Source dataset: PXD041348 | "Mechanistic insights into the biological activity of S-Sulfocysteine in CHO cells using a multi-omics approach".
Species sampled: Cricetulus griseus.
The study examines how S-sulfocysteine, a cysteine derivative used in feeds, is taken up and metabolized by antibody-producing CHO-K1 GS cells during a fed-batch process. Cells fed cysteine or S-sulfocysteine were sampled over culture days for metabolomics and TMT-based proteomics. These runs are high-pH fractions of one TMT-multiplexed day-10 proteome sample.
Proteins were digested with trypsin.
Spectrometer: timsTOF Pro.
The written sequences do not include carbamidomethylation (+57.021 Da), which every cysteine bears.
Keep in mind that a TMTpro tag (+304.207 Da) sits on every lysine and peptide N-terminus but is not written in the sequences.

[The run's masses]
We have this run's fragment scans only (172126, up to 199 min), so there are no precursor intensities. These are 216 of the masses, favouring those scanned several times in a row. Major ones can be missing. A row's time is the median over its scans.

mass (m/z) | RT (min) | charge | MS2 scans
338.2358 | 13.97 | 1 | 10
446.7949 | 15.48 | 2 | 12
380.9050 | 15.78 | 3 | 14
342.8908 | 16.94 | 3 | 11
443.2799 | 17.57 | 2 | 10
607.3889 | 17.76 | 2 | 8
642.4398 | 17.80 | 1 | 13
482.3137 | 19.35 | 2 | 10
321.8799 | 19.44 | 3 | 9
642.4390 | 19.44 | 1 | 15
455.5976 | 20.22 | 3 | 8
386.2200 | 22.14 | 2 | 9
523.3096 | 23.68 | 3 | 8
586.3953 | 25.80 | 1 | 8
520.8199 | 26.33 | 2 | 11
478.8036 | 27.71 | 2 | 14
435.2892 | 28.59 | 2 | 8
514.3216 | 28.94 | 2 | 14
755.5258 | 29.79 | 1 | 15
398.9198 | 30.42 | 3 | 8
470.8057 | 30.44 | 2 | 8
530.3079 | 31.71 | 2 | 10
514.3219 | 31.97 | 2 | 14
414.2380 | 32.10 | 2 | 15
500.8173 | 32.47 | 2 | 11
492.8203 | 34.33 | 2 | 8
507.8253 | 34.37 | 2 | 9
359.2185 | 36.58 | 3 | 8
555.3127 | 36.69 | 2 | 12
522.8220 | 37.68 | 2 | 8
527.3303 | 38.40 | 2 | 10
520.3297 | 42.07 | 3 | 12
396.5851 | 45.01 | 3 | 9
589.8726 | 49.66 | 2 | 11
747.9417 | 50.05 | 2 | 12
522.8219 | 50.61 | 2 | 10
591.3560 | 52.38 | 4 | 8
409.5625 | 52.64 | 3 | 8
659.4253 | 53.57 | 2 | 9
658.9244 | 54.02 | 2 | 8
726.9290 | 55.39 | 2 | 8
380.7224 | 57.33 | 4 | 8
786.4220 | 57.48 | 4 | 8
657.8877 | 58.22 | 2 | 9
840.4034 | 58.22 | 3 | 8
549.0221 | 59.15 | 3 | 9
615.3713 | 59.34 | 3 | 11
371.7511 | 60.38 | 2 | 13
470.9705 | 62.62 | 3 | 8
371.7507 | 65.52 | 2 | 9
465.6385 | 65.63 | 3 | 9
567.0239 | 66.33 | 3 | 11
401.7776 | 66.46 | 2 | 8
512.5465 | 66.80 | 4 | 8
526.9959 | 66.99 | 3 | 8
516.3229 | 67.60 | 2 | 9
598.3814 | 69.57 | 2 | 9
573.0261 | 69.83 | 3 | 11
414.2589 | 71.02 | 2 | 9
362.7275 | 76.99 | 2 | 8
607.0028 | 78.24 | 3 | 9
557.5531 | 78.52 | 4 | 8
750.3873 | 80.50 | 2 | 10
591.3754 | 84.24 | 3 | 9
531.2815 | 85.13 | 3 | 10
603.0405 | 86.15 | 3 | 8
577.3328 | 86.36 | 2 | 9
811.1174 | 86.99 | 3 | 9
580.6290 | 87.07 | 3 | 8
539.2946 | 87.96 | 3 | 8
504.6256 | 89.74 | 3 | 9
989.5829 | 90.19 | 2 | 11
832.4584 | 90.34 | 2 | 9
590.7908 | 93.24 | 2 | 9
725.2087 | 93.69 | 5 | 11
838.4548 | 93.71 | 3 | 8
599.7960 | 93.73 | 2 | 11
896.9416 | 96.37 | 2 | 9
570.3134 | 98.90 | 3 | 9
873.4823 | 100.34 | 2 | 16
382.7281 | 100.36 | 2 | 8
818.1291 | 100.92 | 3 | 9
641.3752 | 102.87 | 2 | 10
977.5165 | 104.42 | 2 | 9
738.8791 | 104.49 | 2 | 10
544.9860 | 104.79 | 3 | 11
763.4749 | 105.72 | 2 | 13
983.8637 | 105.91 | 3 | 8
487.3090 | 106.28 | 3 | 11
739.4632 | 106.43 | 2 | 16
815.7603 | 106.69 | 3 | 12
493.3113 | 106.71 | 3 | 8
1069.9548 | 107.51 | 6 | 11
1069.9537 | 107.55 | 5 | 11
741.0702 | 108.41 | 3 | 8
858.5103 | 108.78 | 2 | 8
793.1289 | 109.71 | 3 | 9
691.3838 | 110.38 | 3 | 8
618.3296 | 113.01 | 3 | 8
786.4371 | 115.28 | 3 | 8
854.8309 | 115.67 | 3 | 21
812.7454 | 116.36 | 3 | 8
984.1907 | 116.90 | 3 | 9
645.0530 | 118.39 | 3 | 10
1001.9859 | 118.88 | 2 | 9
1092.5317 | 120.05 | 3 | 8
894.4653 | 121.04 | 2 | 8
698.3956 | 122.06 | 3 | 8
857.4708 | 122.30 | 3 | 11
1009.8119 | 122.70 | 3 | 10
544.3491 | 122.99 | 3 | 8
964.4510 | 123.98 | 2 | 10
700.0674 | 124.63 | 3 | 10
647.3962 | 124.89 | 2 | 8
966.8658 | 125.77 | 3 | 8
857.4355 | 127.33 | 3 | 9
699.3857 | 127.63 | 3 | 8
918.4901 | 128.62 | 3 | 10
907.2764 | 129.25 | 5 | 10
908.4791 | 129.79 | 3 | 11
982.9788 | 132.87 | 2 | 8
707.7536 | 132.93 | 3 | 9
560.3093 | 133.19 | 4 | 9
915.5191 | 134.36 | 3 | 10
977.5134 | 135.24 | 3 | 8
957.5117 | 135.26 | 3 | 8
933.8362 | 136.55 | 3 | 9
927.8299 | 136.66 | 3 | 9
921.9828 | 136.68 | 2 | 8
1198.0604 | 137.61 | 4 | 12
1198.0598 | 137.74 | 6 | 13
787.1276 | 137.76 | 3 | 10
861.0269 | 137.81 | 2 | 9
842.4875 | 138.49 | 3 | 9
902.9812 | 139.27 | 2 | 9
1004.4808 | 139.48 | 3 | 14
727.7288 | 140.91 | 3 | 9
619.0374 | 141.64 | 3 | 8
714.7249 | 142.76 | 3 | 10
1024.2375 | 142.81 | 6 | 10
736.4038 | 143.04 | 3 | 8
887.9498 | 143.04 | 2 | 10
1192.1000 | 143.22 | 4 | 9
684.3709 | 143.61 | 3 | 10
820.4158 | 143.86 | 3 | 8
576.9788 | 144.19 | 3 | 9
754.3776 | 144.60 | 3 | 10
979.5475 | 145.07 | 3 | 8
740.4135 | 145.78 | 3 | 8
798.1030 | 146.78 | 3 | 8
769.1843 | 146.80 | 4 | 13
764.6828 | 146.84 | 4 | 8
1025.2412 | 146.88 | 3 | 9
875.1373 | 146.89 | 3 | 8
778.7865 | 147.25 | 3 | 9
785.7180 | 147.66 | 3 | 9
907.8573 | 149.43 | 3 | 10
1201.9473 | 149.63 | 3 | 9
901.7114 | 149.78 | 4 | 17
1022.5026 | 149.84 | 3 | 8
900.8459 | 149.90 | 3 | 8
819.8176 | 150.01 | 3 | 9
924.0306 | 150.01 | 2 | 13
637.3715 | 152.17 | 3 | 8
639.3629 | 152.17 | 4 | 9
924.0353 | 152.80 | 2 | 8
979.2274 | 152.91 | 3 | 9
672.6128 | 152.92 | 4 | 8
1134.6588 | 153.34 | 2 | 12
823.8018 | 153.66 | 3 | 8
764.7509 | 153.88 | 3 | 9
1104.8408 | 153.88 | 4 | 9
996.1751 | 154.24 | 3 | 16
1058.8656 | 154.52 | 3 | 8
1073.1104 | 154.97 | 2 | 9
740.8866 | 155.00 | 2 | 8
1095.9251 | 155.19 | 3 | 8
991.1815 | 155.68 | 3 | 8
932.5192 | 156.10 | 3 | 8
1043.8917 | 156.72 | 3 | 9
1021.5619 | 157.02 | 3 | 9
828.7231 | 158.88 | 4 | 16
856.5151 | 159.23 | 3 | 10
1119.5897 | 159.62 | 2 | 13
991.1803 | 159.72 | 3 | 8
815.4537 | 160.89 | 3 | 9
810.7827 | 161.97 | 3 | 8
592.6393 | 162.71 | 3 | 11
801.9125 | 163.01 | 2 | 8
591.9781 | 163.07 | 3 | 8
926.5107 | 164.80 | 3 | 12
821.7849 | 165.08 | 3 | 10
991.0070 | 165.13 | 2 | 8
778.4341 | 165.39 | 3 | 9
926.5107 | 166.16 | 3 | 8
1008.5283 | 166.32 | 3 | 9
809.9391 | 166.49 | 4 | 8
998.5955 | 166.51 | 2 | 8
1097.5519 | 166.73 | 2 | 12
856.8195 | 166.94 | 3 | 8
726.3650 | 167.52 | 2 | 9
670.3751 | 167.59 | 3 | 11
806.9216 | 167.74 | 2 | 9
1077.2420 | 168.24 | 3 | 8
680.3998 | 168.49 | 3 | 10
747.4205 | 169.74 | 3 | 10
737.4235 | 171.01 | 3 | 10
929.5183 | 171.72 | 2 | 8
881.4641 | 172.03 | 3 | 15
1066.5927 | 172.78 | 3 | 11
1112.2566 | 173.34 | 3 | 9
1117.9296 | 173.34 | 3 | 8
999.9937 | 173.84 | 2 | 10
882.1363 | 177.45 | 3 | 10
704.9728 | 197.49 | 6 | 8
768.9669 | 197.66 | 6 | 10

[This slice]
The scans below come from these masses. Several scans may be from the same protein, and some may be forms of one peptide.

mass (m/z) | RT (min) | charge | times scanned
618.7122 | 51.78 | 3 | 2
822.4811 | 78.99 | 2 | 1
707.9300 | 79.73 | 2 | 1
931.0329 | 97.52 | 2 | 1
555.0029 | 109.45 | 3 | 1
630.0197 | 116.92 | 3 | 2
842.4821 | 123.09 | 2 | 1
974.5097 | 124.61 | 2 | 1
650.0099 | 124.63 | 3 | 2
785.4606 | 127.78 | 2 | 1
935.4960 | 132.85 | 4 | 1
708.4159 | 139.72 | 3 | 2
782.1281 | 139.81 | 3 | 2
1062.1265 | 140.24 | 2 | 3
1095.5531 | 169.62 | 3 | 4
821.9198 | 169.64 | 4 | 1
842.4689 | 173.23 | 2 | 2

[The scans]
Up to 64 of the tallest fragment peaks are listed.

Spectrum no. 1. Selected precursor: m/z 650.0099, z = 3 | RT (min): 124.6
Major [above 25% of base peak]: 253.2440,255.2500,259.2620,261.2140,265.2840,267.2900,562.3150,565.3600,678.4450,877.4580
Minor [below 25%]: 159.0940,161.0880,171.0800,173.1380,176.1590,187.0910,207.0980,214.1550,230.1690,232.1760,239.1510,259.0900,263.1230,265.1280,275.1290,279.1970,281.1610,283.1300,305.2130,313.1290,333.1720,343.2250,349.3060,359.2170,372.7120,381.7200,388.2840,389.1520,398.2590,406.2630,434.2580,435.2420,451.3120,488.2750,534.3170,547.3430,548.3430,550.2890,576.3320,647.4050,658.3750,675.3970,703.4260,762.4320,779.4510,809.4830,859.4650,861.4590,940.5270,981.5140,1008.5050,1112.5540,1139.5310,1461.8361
Shortlist:
1. EQLSDMMMINK - high, 99%
Source protein: Ras GTPase-activating-like protein IQGAP1 (Iqgap1, A0A8C2MPD4)
Assigned peaks: tag ion = 305.2130 | a1 = 406.2630 | b1 = 434.2580 | y1 = 451.3120 | a2 = 534.3170 | y2-NH3 = 548.3430 | b2 = 562.3150 | y2 = 565.3600 | a3 = 647.4050 | b3-NH3 = 658.3750 | b3 = 675.3970 | y3 = 678.4450 | b4 = 762.4320 | y4 = 809.4830 | b5 = 877.4580 | y5 = 940.5270 | b6 = 1008.5050 | b7 = 1139.5310

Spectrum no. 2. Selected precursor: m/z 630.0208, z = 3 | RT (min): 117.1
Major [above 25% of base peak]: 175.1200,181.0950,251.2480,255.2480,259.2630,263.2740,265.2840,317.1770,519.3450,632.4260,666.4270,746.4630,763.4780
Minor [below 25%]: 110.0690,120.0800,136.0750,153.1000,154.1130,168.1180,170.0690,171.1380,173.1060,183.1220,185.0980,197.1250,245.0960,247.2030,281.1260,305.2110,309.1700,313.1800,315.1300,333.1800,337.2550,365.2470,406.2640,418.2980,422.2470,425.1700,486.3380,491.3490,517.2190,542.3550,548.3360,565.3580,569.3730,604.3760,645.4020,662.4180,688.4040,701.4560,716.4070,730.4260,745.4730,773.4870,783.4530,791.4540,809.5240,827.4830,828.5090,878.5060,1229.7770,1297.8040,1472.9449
Shortlist:
1. TLINAEDPPM(ox)IVVR - high, 99%
Source protein: Ras GTPase-activating-like protein IQGAP1 (Iqgap1, A0A8C2MPD4)
Assigned peaks: y1 = 175.1200 | tag ion = 305.2110 | b1 = 406.2640 | y4 = 486.3380 | a2 = 491.3490 | b2 = 519.3450 | y5-CH4SO = 569.3730 | b3 = 632.4260 | y6-CH4SO = 666.4270 | y6 = 730.4260 | b4 = 746.4630 | y7-CH4SO = 763.4780 | y7 = 827.4830 | y8-CH4SO = 878.5060

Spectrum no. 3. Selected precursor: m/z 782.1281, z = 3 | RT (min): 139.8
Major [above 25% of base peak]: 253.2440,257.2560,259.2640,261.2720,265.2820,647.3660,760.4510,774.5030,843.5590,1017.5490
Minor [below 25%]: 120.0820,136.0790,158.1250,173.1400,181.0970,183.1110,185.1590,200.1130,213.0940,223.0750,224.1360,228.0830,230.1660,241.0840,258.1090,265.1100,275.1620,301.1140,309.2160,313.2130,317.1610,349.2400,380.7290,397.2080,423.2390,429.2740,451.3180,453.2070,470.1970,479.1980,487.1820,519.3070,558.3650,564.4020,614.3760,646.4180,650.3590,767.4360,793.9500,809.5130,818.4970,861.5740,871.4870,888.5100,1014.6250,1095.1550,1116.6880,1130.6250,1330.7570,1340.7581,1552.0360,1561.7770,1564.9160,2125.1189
Shortlist:
1. VDQIQEIVTGNPT(-h2o)VIK - fairly high, 85%
Source protein: Ras GTPase-activating-like protein IQGAP1 (Iqgap1, A0A8C2MPD4)
Assigned peaks: y1 = 451.3180 | b2 = 519.3070 | y2 = 564.4020 | b3 = 647.3660 | b4 = 760.4510 | y5 = 843.5590 | b5-NH3 = 871.4870 | b5 = 888.5100 | y7 = 1014.6250 | b6 = 1017.5490 | b7 = 1130.6250 | b9 = 1330.7570

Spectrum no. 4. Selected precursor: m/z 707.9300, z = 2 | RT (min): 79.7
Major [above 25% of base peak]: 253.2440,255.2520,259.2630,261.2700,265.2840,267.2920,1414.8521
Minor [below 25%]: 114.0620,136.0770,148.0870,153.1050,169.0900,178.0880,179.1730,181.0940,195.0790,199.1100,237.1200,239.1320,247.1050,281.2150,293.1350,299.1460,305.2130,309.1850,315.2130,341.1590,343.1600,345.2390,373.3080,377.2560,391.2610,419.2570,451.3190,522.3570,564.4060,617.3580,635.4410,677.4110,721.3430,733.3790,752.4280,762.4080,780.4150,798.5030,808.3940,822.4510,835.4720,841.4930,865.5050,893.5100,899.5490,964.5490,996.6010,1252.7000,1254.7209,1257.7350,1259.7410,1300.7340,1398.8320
Shortlist:
1. NPTYLAK - fairly high, 90%
Source protein: Ras GTPase-activating-like protein IQGAP1 (Iqgap1, A0A8C2MPD4)
Assigned peaks: immonium Y = 136.0770 | tag ion = 305.2130 | a1 = 391.2610 | b1 = 419.2570 | y1 = 451.3190 | y2 = 522.3570 | b3 = 617.3580 | y3 = 635.4410 | a4 = 752.4280 | b4-H2O = 762.4080 | b4 = 780.4150 | y4 = 798.5030 | a5 = 865.5050 | b5 = 893.5100 | y5 = 899.5490 | b6 = 964.5490 | y6 = 996.6010 | precursor = 1414.8521

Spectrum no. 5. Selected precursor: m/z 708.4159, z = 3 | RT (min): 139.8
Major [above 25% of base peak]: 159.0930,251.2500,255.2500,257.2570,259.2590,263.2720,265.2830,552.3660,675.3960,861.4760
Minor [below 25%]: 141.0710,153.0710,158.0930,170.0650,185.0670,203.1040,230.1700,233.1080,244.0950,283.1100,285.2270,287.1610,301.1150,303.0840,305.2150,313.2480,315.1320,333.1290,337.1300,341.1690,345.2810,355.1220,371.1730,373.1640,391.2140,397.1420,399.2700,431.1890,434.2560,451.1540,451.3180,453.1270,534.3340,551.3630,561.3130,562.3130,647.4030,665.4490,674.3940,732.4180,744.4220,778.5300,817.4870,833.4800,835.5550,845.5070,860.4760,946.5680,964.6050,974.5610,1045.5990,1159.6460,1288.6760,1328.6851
Shortlist:
1. EQLWLANEGLITK - high, 99%
Source protein: Ras GTPase-activating-like protein IQGAP1 (Iqgap1, A0A8C2MPD4)
Assigned peaks: immonium W = 159.0930 | internal NEG = 301.1150 | tag ion = 305.2150 | b1 = 434.2560 | y1 = 451.3180 | y2 = 552.3660 | b2 = 562.3130 | a3 = 647.4030 | y3 = 665.4490 | b3 = 675.3960 | y4 = 778.5300 | a4 = 833.4800 | y5 = 835.5550 | b4 = 861.4760 | a5 = 946.5680 | y6 = 964.6050 | b5 = 974.5610 | b6 = 1045.5990 | b7 = 1159.6460 | b8 = 1288.6760 | b9-NH3 = 1328.6851

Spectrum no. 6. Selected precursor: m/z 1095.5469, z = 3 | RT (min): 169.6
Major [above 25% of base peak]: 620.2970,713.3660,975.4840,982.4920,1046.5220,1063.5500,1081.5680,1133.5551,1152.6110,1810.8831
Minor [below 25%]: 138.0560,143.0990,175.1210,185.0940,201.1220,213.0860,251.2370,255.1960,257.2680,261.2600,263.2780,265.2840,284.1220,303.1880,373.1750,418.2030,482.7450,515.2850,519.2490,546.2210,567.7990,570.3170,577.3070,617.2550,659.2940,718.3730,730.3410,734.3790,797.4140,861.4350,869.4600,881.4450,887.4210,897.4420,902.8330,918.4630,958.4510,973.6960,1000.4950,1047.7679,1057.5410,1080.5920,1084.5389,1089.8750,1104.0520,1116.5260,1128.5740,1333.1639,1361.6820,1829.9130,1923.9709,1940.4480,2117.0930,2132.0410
Shortlist:
1. YMNPATVAPDAFDIIDLSAGGQLTTDQR - high, 99%
Source protein: Ras GTPase-activating-like protein IQGAP1 (Iqgap1, A0A8C2MPD4)
Assigned peaks: y1 = 175.1210 | internal TV = 201.1220 | internal PD = 213.0860 | internal APD = 284.1220 | y3 = 418.2030 | y4 = 519.2490 | internal PDAFD = 546.2210 | y5 = 620.2970 | b3 = 713.3660 | y7 = 861.4350 | b5 = 881.4450 | y8 = 918.4630 | y9-NH3 = 958.4510 | y9 = 975.4840 | b6 = 982.4920 | y10 = 1046.5220 | b7-H2O = 1063.5500 | b7 = 1081.5680 | precursor-NH3^3+ = 1089.8750 | y11-NH3 = 1116.5260 | y11 = 1133.5551 | b8 = 1152.6110 | y13 = 1361.6820 | b14 = 1810.8831 | b15 = 1923.9709

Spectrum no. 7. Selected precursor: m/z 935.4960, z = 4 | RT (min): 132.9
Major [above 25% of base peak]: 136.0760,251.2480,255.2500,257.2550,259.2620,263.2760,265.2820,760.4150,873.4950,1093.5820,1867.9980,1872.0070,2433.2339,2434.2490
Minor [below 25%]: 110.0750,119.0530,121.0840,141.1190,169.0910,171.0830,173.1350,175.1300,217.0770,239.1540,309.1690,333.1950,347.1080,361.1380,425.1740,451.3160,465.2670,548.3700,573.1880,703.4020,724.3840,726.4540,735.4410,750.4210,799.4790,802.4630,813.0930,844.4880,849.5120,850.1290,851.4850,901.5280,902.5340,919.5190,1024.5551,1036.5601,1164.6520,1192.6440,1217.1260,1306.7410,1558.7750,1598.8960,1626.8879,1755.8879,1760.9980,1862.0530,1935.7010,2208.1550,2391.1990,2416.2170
Shortlist:
1. SPDVGLYGVIPECGETYQSDLAEAKK - high, 99%
Source protein: Ras GTPase-activating-like protein IQGAP1 (Iqgap1, A0A8C2MPD4)
Assigned peaks: immonium Y = 136.0760 | y1 = 451.3160 | b4 = 703.4020 | y8^2+ = 735.4410 | b5 = 760.4150 | y9^2+ = 799.4790 | b6 = 873.4950 | y13^2+ = 1024.5551 | b7 = 1036.5601 | b8 = 1093.5820 | a9 = 1164.6520 | b9 = 1192.6440 | y10 = 1760.9980 | y11 = 1862.0530 | y14 = 2208.1550 | y16-H2O = 2416.2170 | y16 = 2434.2490

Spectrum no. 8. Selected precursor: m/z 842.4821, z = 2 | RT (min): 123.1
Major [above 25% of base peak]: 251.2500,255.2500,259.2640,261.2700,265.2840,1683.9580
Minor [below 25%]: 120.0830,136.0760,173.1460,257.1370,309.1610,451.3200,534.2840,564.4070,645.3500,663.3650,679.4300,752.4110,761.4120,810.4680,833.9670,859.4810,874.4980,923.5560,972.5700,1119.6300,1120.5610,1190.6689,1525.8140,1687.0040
Shortlist:
1. NDLNLMDIK - fairly high, 90%
Source protein: Ras GTPase-activating-like protein IQGAP1 (Iqgap1, A0A8C2MPD4)
Assigned peaks: y1 = 451.3200 | b2 = 534.2840 | y2 = 564.4070 | y3 = 679.4300 | b4 = 761.4120 | y4 = 810.4680 | precursor-NH3^2+ = 833.9670 | b5 = 874.4980 | y5 = 923.5560 | b7 = 1120.5610 | precursor = 1683.9580

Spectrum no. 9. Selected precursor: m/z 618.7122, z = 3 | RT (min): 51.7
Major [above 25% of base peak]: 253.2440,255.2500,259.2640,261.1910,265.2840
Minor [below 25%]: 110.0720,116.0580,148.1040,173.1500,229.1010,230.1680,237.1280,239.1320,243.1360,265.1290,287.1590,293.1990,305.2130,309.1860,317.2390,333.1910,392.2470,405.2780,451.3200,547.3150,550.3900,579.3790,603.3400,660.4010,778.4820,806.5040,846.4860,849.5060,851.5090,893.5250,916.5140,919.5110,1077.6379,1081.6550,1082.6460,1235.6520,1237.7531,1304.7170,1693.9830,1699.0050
Shortlist:
1. SHKDEVVK - fairly high, 90%
Source protein: Ras GTPase-activating-like protein IQGAP1 (Iqgap1, A0A8C2MPD4)
Assigned peaks: immonium H = 110.0720 | tag ion = 305.2130 | b1 = 392.2470 | y1 = 451.3200 | y2 = 550.3900 | b5^2+ = 603.3400 | y5 = 893.5250

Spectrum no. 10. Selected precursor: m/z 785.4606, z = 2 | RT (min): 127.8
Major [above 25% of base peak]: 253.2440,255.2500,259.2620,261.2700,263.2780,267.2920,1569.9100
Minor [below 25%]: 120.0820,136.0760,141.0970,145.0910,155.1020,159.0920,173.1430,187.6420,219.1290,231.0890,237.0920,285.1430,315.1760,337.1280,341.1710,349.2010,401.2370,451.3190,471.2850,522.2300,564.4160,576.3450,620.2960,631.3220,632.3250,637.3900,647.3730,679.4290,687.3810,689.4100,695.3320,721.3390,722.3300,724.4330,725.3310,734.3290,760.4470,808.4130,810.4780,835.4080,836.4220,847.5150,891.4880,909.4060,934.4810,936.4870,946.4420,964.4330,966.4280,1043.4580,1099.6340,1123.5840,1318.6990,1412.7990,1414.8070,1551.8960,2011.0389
Relative to scan 8, this peptide measures about 114.04 Da lighter. The peaks in common include that scan's y1, y3 and y4. Moved by the same mass: that scan's b4 to 647.3730 (b3 here), b5 to 760.4470 (b4 here).
Shortlist:
1. DLNLMDIK - fairly high, 90%
Source protein: Ras GTPase-activating-like protein IQGAP1 (Iqgap1, A0A8C2MPD4)
Assigned peaks: y1 = 451.3190 | b3 = 647.3730 | y3 = 679.4290 | b4 = 760.4470 | y4 = 810.4780 | b5 = 891.4880 | precursor = 1569.9100

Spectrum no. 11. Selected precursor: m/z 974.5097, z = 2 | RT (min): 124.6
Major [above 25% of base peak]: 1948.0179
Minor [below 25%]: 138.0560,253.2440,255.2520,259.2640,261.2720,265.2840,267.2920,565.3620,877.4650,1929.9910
Shortlist:
1. EQLSDMMMINK - low, 60%
Source protein: Ras GTPase-activating-like protein IQGAP1 (Iqgap1, A0A8C2MPD4), if the peptide is right
Assigned peaks: y2 = 565.3620 | b5 = 877.4650 | precursor = 1948.0179

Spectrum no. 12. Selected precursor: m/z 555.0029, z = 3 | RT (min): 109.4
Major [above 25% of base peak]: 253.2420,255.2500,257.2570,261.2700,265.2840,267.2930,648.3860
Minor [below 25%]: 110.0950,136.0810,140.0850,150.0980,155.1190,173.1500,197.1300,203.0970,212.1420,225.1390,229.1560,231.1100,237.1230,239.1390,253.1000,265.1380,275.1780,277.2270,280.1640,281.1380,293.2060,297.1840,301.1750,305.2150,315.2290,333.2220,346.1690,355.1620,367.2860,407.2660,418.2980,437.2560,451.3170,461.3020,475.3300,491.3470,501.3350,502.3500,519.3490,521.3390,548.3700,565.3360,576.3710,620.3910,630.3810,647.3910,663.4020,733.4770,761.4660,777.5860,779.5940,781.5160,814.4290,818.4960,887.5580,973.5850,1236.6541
Shortlist:
1. LTELGT(-h2o)VDPK - very low, 35%
Source protein: Ras GTPase-activating-like protein IQGAP1 (Iqgap1, A0A8C2MPD4), if the peptide is right
Assigned peaks: tag ion = 305.2150 | b1 = 418.2980 | y1 = 451.3170 | a2 = 491.3470 | b2-H2O = 501.3350 | b2 = 519.3490 | y2 = 548.3700 | a3 = 620.3910 | b3-H2O = 630.3810 | b3 = 648.3860 | y3 = 663.4020 | a4 = 733.4770 | b4 = 761.4660 | b5 = 818.4960

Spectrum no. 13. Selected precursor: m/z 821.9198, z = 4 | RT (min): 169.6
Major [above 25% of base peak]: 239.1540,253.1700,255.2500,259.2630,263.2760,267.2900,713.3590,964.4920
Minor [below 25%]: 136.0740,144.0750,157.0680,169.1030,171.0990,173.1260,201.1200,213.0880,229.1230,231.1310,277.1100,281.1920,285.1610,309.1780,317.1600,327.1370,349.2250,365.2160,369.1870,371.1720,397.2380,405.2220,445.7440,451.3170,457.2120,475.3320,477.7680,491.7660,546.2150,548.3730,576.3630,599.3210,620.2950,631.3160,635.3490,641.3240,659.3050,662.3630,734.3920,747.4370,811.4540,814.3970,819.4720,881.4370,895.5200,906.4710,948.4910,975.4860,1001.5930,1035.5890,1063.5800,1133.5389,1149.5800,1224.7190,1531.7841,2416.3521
Same neutral mass as scan 6, at another charge and at about the same time. Recurring here: scan 6's b3, b5, y5, y9 and y11.
Shortlist:
1. YMNPATVAPDAFDIIDLSAGGQLTTDQR - low, 60%
Source protein: Ras GTPase-activating-like protein IQGAP1 (Iqgap1, A0A8C2MPD4), if the peptide is right
Assigned peaks: immonium Y = 136.0740 | b2 = 599.3210 | y5 = 620.2950 | b3 = 713.3590 | b5 = 881.4370 | b6-H2O = 964.4920 | y9 = 975.4860 | y11 = 1133.5389

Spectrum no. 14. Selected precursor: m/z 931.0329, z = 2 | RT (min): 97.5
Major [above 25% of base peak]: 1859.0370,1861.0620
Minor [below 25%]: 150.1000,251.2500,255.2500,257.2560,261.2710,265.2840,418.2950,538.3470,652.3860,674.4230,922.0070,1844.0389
Shortlist:
1. LQQTYSALNSK - fairly high, 90%
Source protein: Ras GTPase-activating-like protein IQGAP1 (Iqgap1, A0A8C2MPD4)
Assigned peaks: b1 = 418.2950 | y2 = 538.3470 | y3 = 652.3860 | b3 = 674.4230 | precursor = 1861.0620

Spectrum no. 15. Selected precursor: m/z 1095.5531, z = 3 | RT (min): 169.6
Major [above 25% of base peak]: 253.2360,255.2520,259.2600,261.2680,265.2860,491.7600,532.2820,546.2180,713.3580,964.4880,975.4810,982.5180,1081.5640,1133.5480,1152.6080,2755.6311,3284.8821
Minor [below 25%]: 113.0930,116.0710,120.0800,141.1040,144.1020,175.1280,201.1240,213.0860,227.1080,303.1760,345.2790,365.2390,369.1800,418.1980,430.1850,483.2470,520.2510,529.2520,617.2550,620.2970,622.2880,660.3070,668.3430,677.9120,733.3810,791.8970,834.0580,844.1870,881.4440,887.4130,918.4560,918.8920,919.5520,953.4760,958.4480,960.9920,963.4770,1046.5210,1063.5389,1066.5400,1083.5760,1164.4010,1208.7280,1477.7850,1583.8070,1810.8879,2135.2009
The same precursor as scan 6 and at about the same time. The peaks in common include scan 6's b8, b14, y3, y5, y8, y9, y10 and y11.
Shortlist:
1. YMNPATVAPDAFDIIDLSAGGQLTTDQR - high, 99%
Source protein: Ras GTPase-activating-like protein IQGAP1 (Iqgap1, A0A8C2MPD4)
Assigned peaks: immonium F = 120.0800 | y2 = 303.1760 | y3 = 418.1980 | internal PDAFD = 546.2180 | y5 = 620.2970 | b3 = 713.3580 | y6 = 733.3810 | b5 = 881.4440 | y8 = 918.4560 | y9-NH3 = 958.4480 | y18^2+ = 960.9920 | b6-H2O = 964.4880 | y9 = 975.4810 | y10 = 1046.5210 | b7-H2O = 1063.5389 | b7 = 1081.5640 | y11 = 1133.5480 | b8 = 1152.6080 | b14 = 1810.8879

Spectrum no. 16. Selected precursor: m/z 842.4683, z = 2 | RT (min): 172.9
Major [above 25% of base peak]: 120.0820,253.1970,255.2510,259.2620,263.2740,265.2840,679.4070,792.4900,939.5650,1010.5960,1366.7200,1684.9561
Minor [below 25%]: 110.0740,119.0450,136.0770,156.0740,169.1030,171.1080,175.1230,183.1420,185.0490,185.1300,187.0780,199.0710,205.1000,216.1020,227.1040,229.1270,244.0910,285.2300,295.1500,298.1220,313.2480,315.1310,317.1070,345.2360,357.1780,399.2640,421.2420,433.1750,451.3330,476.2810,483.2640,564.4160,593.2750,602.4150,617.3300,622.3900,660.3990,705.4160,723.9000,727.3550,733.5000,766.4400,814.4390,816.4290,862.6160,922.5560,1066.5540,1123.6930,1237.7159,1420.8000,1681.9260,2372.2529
Shortlist:
1. FAVGIFAINEAID - high, 99%
Source protein: Ras GTPase-activating-like protein IQGAP1 (Iqgap1, A0A8C2MPD4)
Assigned peaks: immonium F = 120.0820 | internal NEA = 315.1310 | internal INE = 357.1780 | b3 = 622.3900 | b4 = 679.4070 | y7-H2O = 727.3550 | b5 = 792.4900 | b6 = 939.5650 | b7 = 1010.5960 | b8 = 1123.6930 | b9 = 1237.7159 | b11-NH3 = 1420.8000

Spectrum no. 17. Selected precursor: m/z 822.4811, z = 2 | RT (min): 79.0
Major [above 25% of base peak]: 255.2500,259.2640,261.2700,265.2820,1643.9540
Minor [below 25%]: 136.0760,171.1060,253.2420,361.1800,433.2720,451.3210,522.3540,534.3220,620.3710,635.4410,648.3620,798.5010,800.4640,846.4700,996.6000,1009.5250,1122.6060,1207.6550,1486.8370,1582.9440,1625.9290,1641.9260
Relative to scan 4, the neutral mass is about 229.10 Da heavier. The peaks in common include scan 4's y1, y2, y3, y4 and y6. Moved by the same mass: that scan's b1 to 648.3620 (b3 here), b3 to 846.4700 (b5 here), b4 to 1009.5250 (b6 here), b5 to 1122.6060 (b7 here).
Shortlist:
1. QTNPTYLAK - fairly high, 90%
Source protein: Ras GTPase-activating-like protein IQGAP1 (Iqgap1, A0A8C2MPD4)
Assigned peaks: immonium Y = 136.0760 | b1 = 433.2720 | y1 = 451.3210 | y2 = 522.3540 | b2 = 534.3220 | a3 = 620.3710 | y3 = 635.4410 | b3 = 648.3620 | y4 = 798.5010 | b5 = 846.4700 | y6 = 996.6000 | b6 = 1009.5250 | b7 = 1122.6060 | precursor = 1643.9540

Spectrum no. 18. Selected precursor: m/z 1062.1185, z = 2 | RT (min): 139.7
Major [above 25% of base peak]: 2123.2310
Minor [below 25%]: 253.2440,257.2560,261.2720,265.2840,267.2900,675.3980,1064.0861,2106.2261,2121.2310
Shortlist:
1. EQLWLANEGLITK - low, 60%
Source protein: Ras GTPase-activating-like protein IQGAP1 (Iqgap1, A0A8C2MPD4), if the peptide is right
Assigned peaks: b3 = 675.3980 | precursor = 2123.2310

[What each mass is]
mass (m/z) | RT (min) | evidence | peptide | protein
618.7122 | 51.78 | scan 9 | SHKDEVVK | Iqgap1
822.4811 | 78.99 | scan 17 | QTNPTYLAK | Iqgap1
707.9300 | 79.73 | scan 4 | NPTYLAK | Iqgap1
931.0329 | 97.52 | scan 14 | LQQTYSALNSK | Iqgap1
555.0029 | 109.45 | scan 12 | LTELGT(-h2o)VDPK (only a guess) | Iqgap1, if the peptide is right
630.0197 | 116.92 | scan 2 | TLINAEDPPM(ox)IVVR | Iqgap1
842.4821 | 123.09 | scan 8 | NDLNLMDIK | Iqgap1
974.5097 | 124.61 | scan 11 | EQLSDMMMINK (uncertain) | Iqgap1, if the peptide is right
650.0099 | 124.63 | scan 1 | EQLSDMMMINK | Iqgap1
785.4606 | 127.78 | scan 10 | DLNLMDIK | Iqgap1
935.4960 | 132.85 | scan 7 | SPDVGLYGVIPECGETYQSDLAEAKK | Iqgap1
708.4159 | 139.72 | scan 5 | EQLWLANEGLITK | Iqgap1
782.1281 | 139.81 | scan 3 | VDQIQEIVTGNPT(-h2o)VIK | Iqgap1
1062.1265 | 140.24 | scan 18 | EQLWLANEGLITK (uncertain) | Iqgap1, if the peptide is right
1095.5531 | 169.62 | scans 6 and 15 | YMNPATVAPDAFDIIDLSAGGQLTTDQR | Iqgap1
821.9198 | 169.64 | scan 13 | YMNPATVAPDAFDIIDLSAGGQLTTDQR (uncertain) | Iqgap1, if the peptide is right
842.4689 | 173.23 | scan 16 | FAVGIFAINEAID | Iqgap1

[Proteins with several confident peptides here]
- Scans 1, 2, 3, 4, 5, 6, 7, 8, 9, 10, 14, 15, 16 and 17: 13 peptides of Ras GTPase-activating-like protein IQGAP1 (Iqgap1, A0A8C2MPD4). These scans cover residues 623-635, 648-673, 739-751, 804-811, 857-870, 908-916, 943-953, 980-988, 1038-1053, 1195-1222 and 1506-1516 of its 1657 residues. Scans 11, 12, 13 and 18 may belong here too.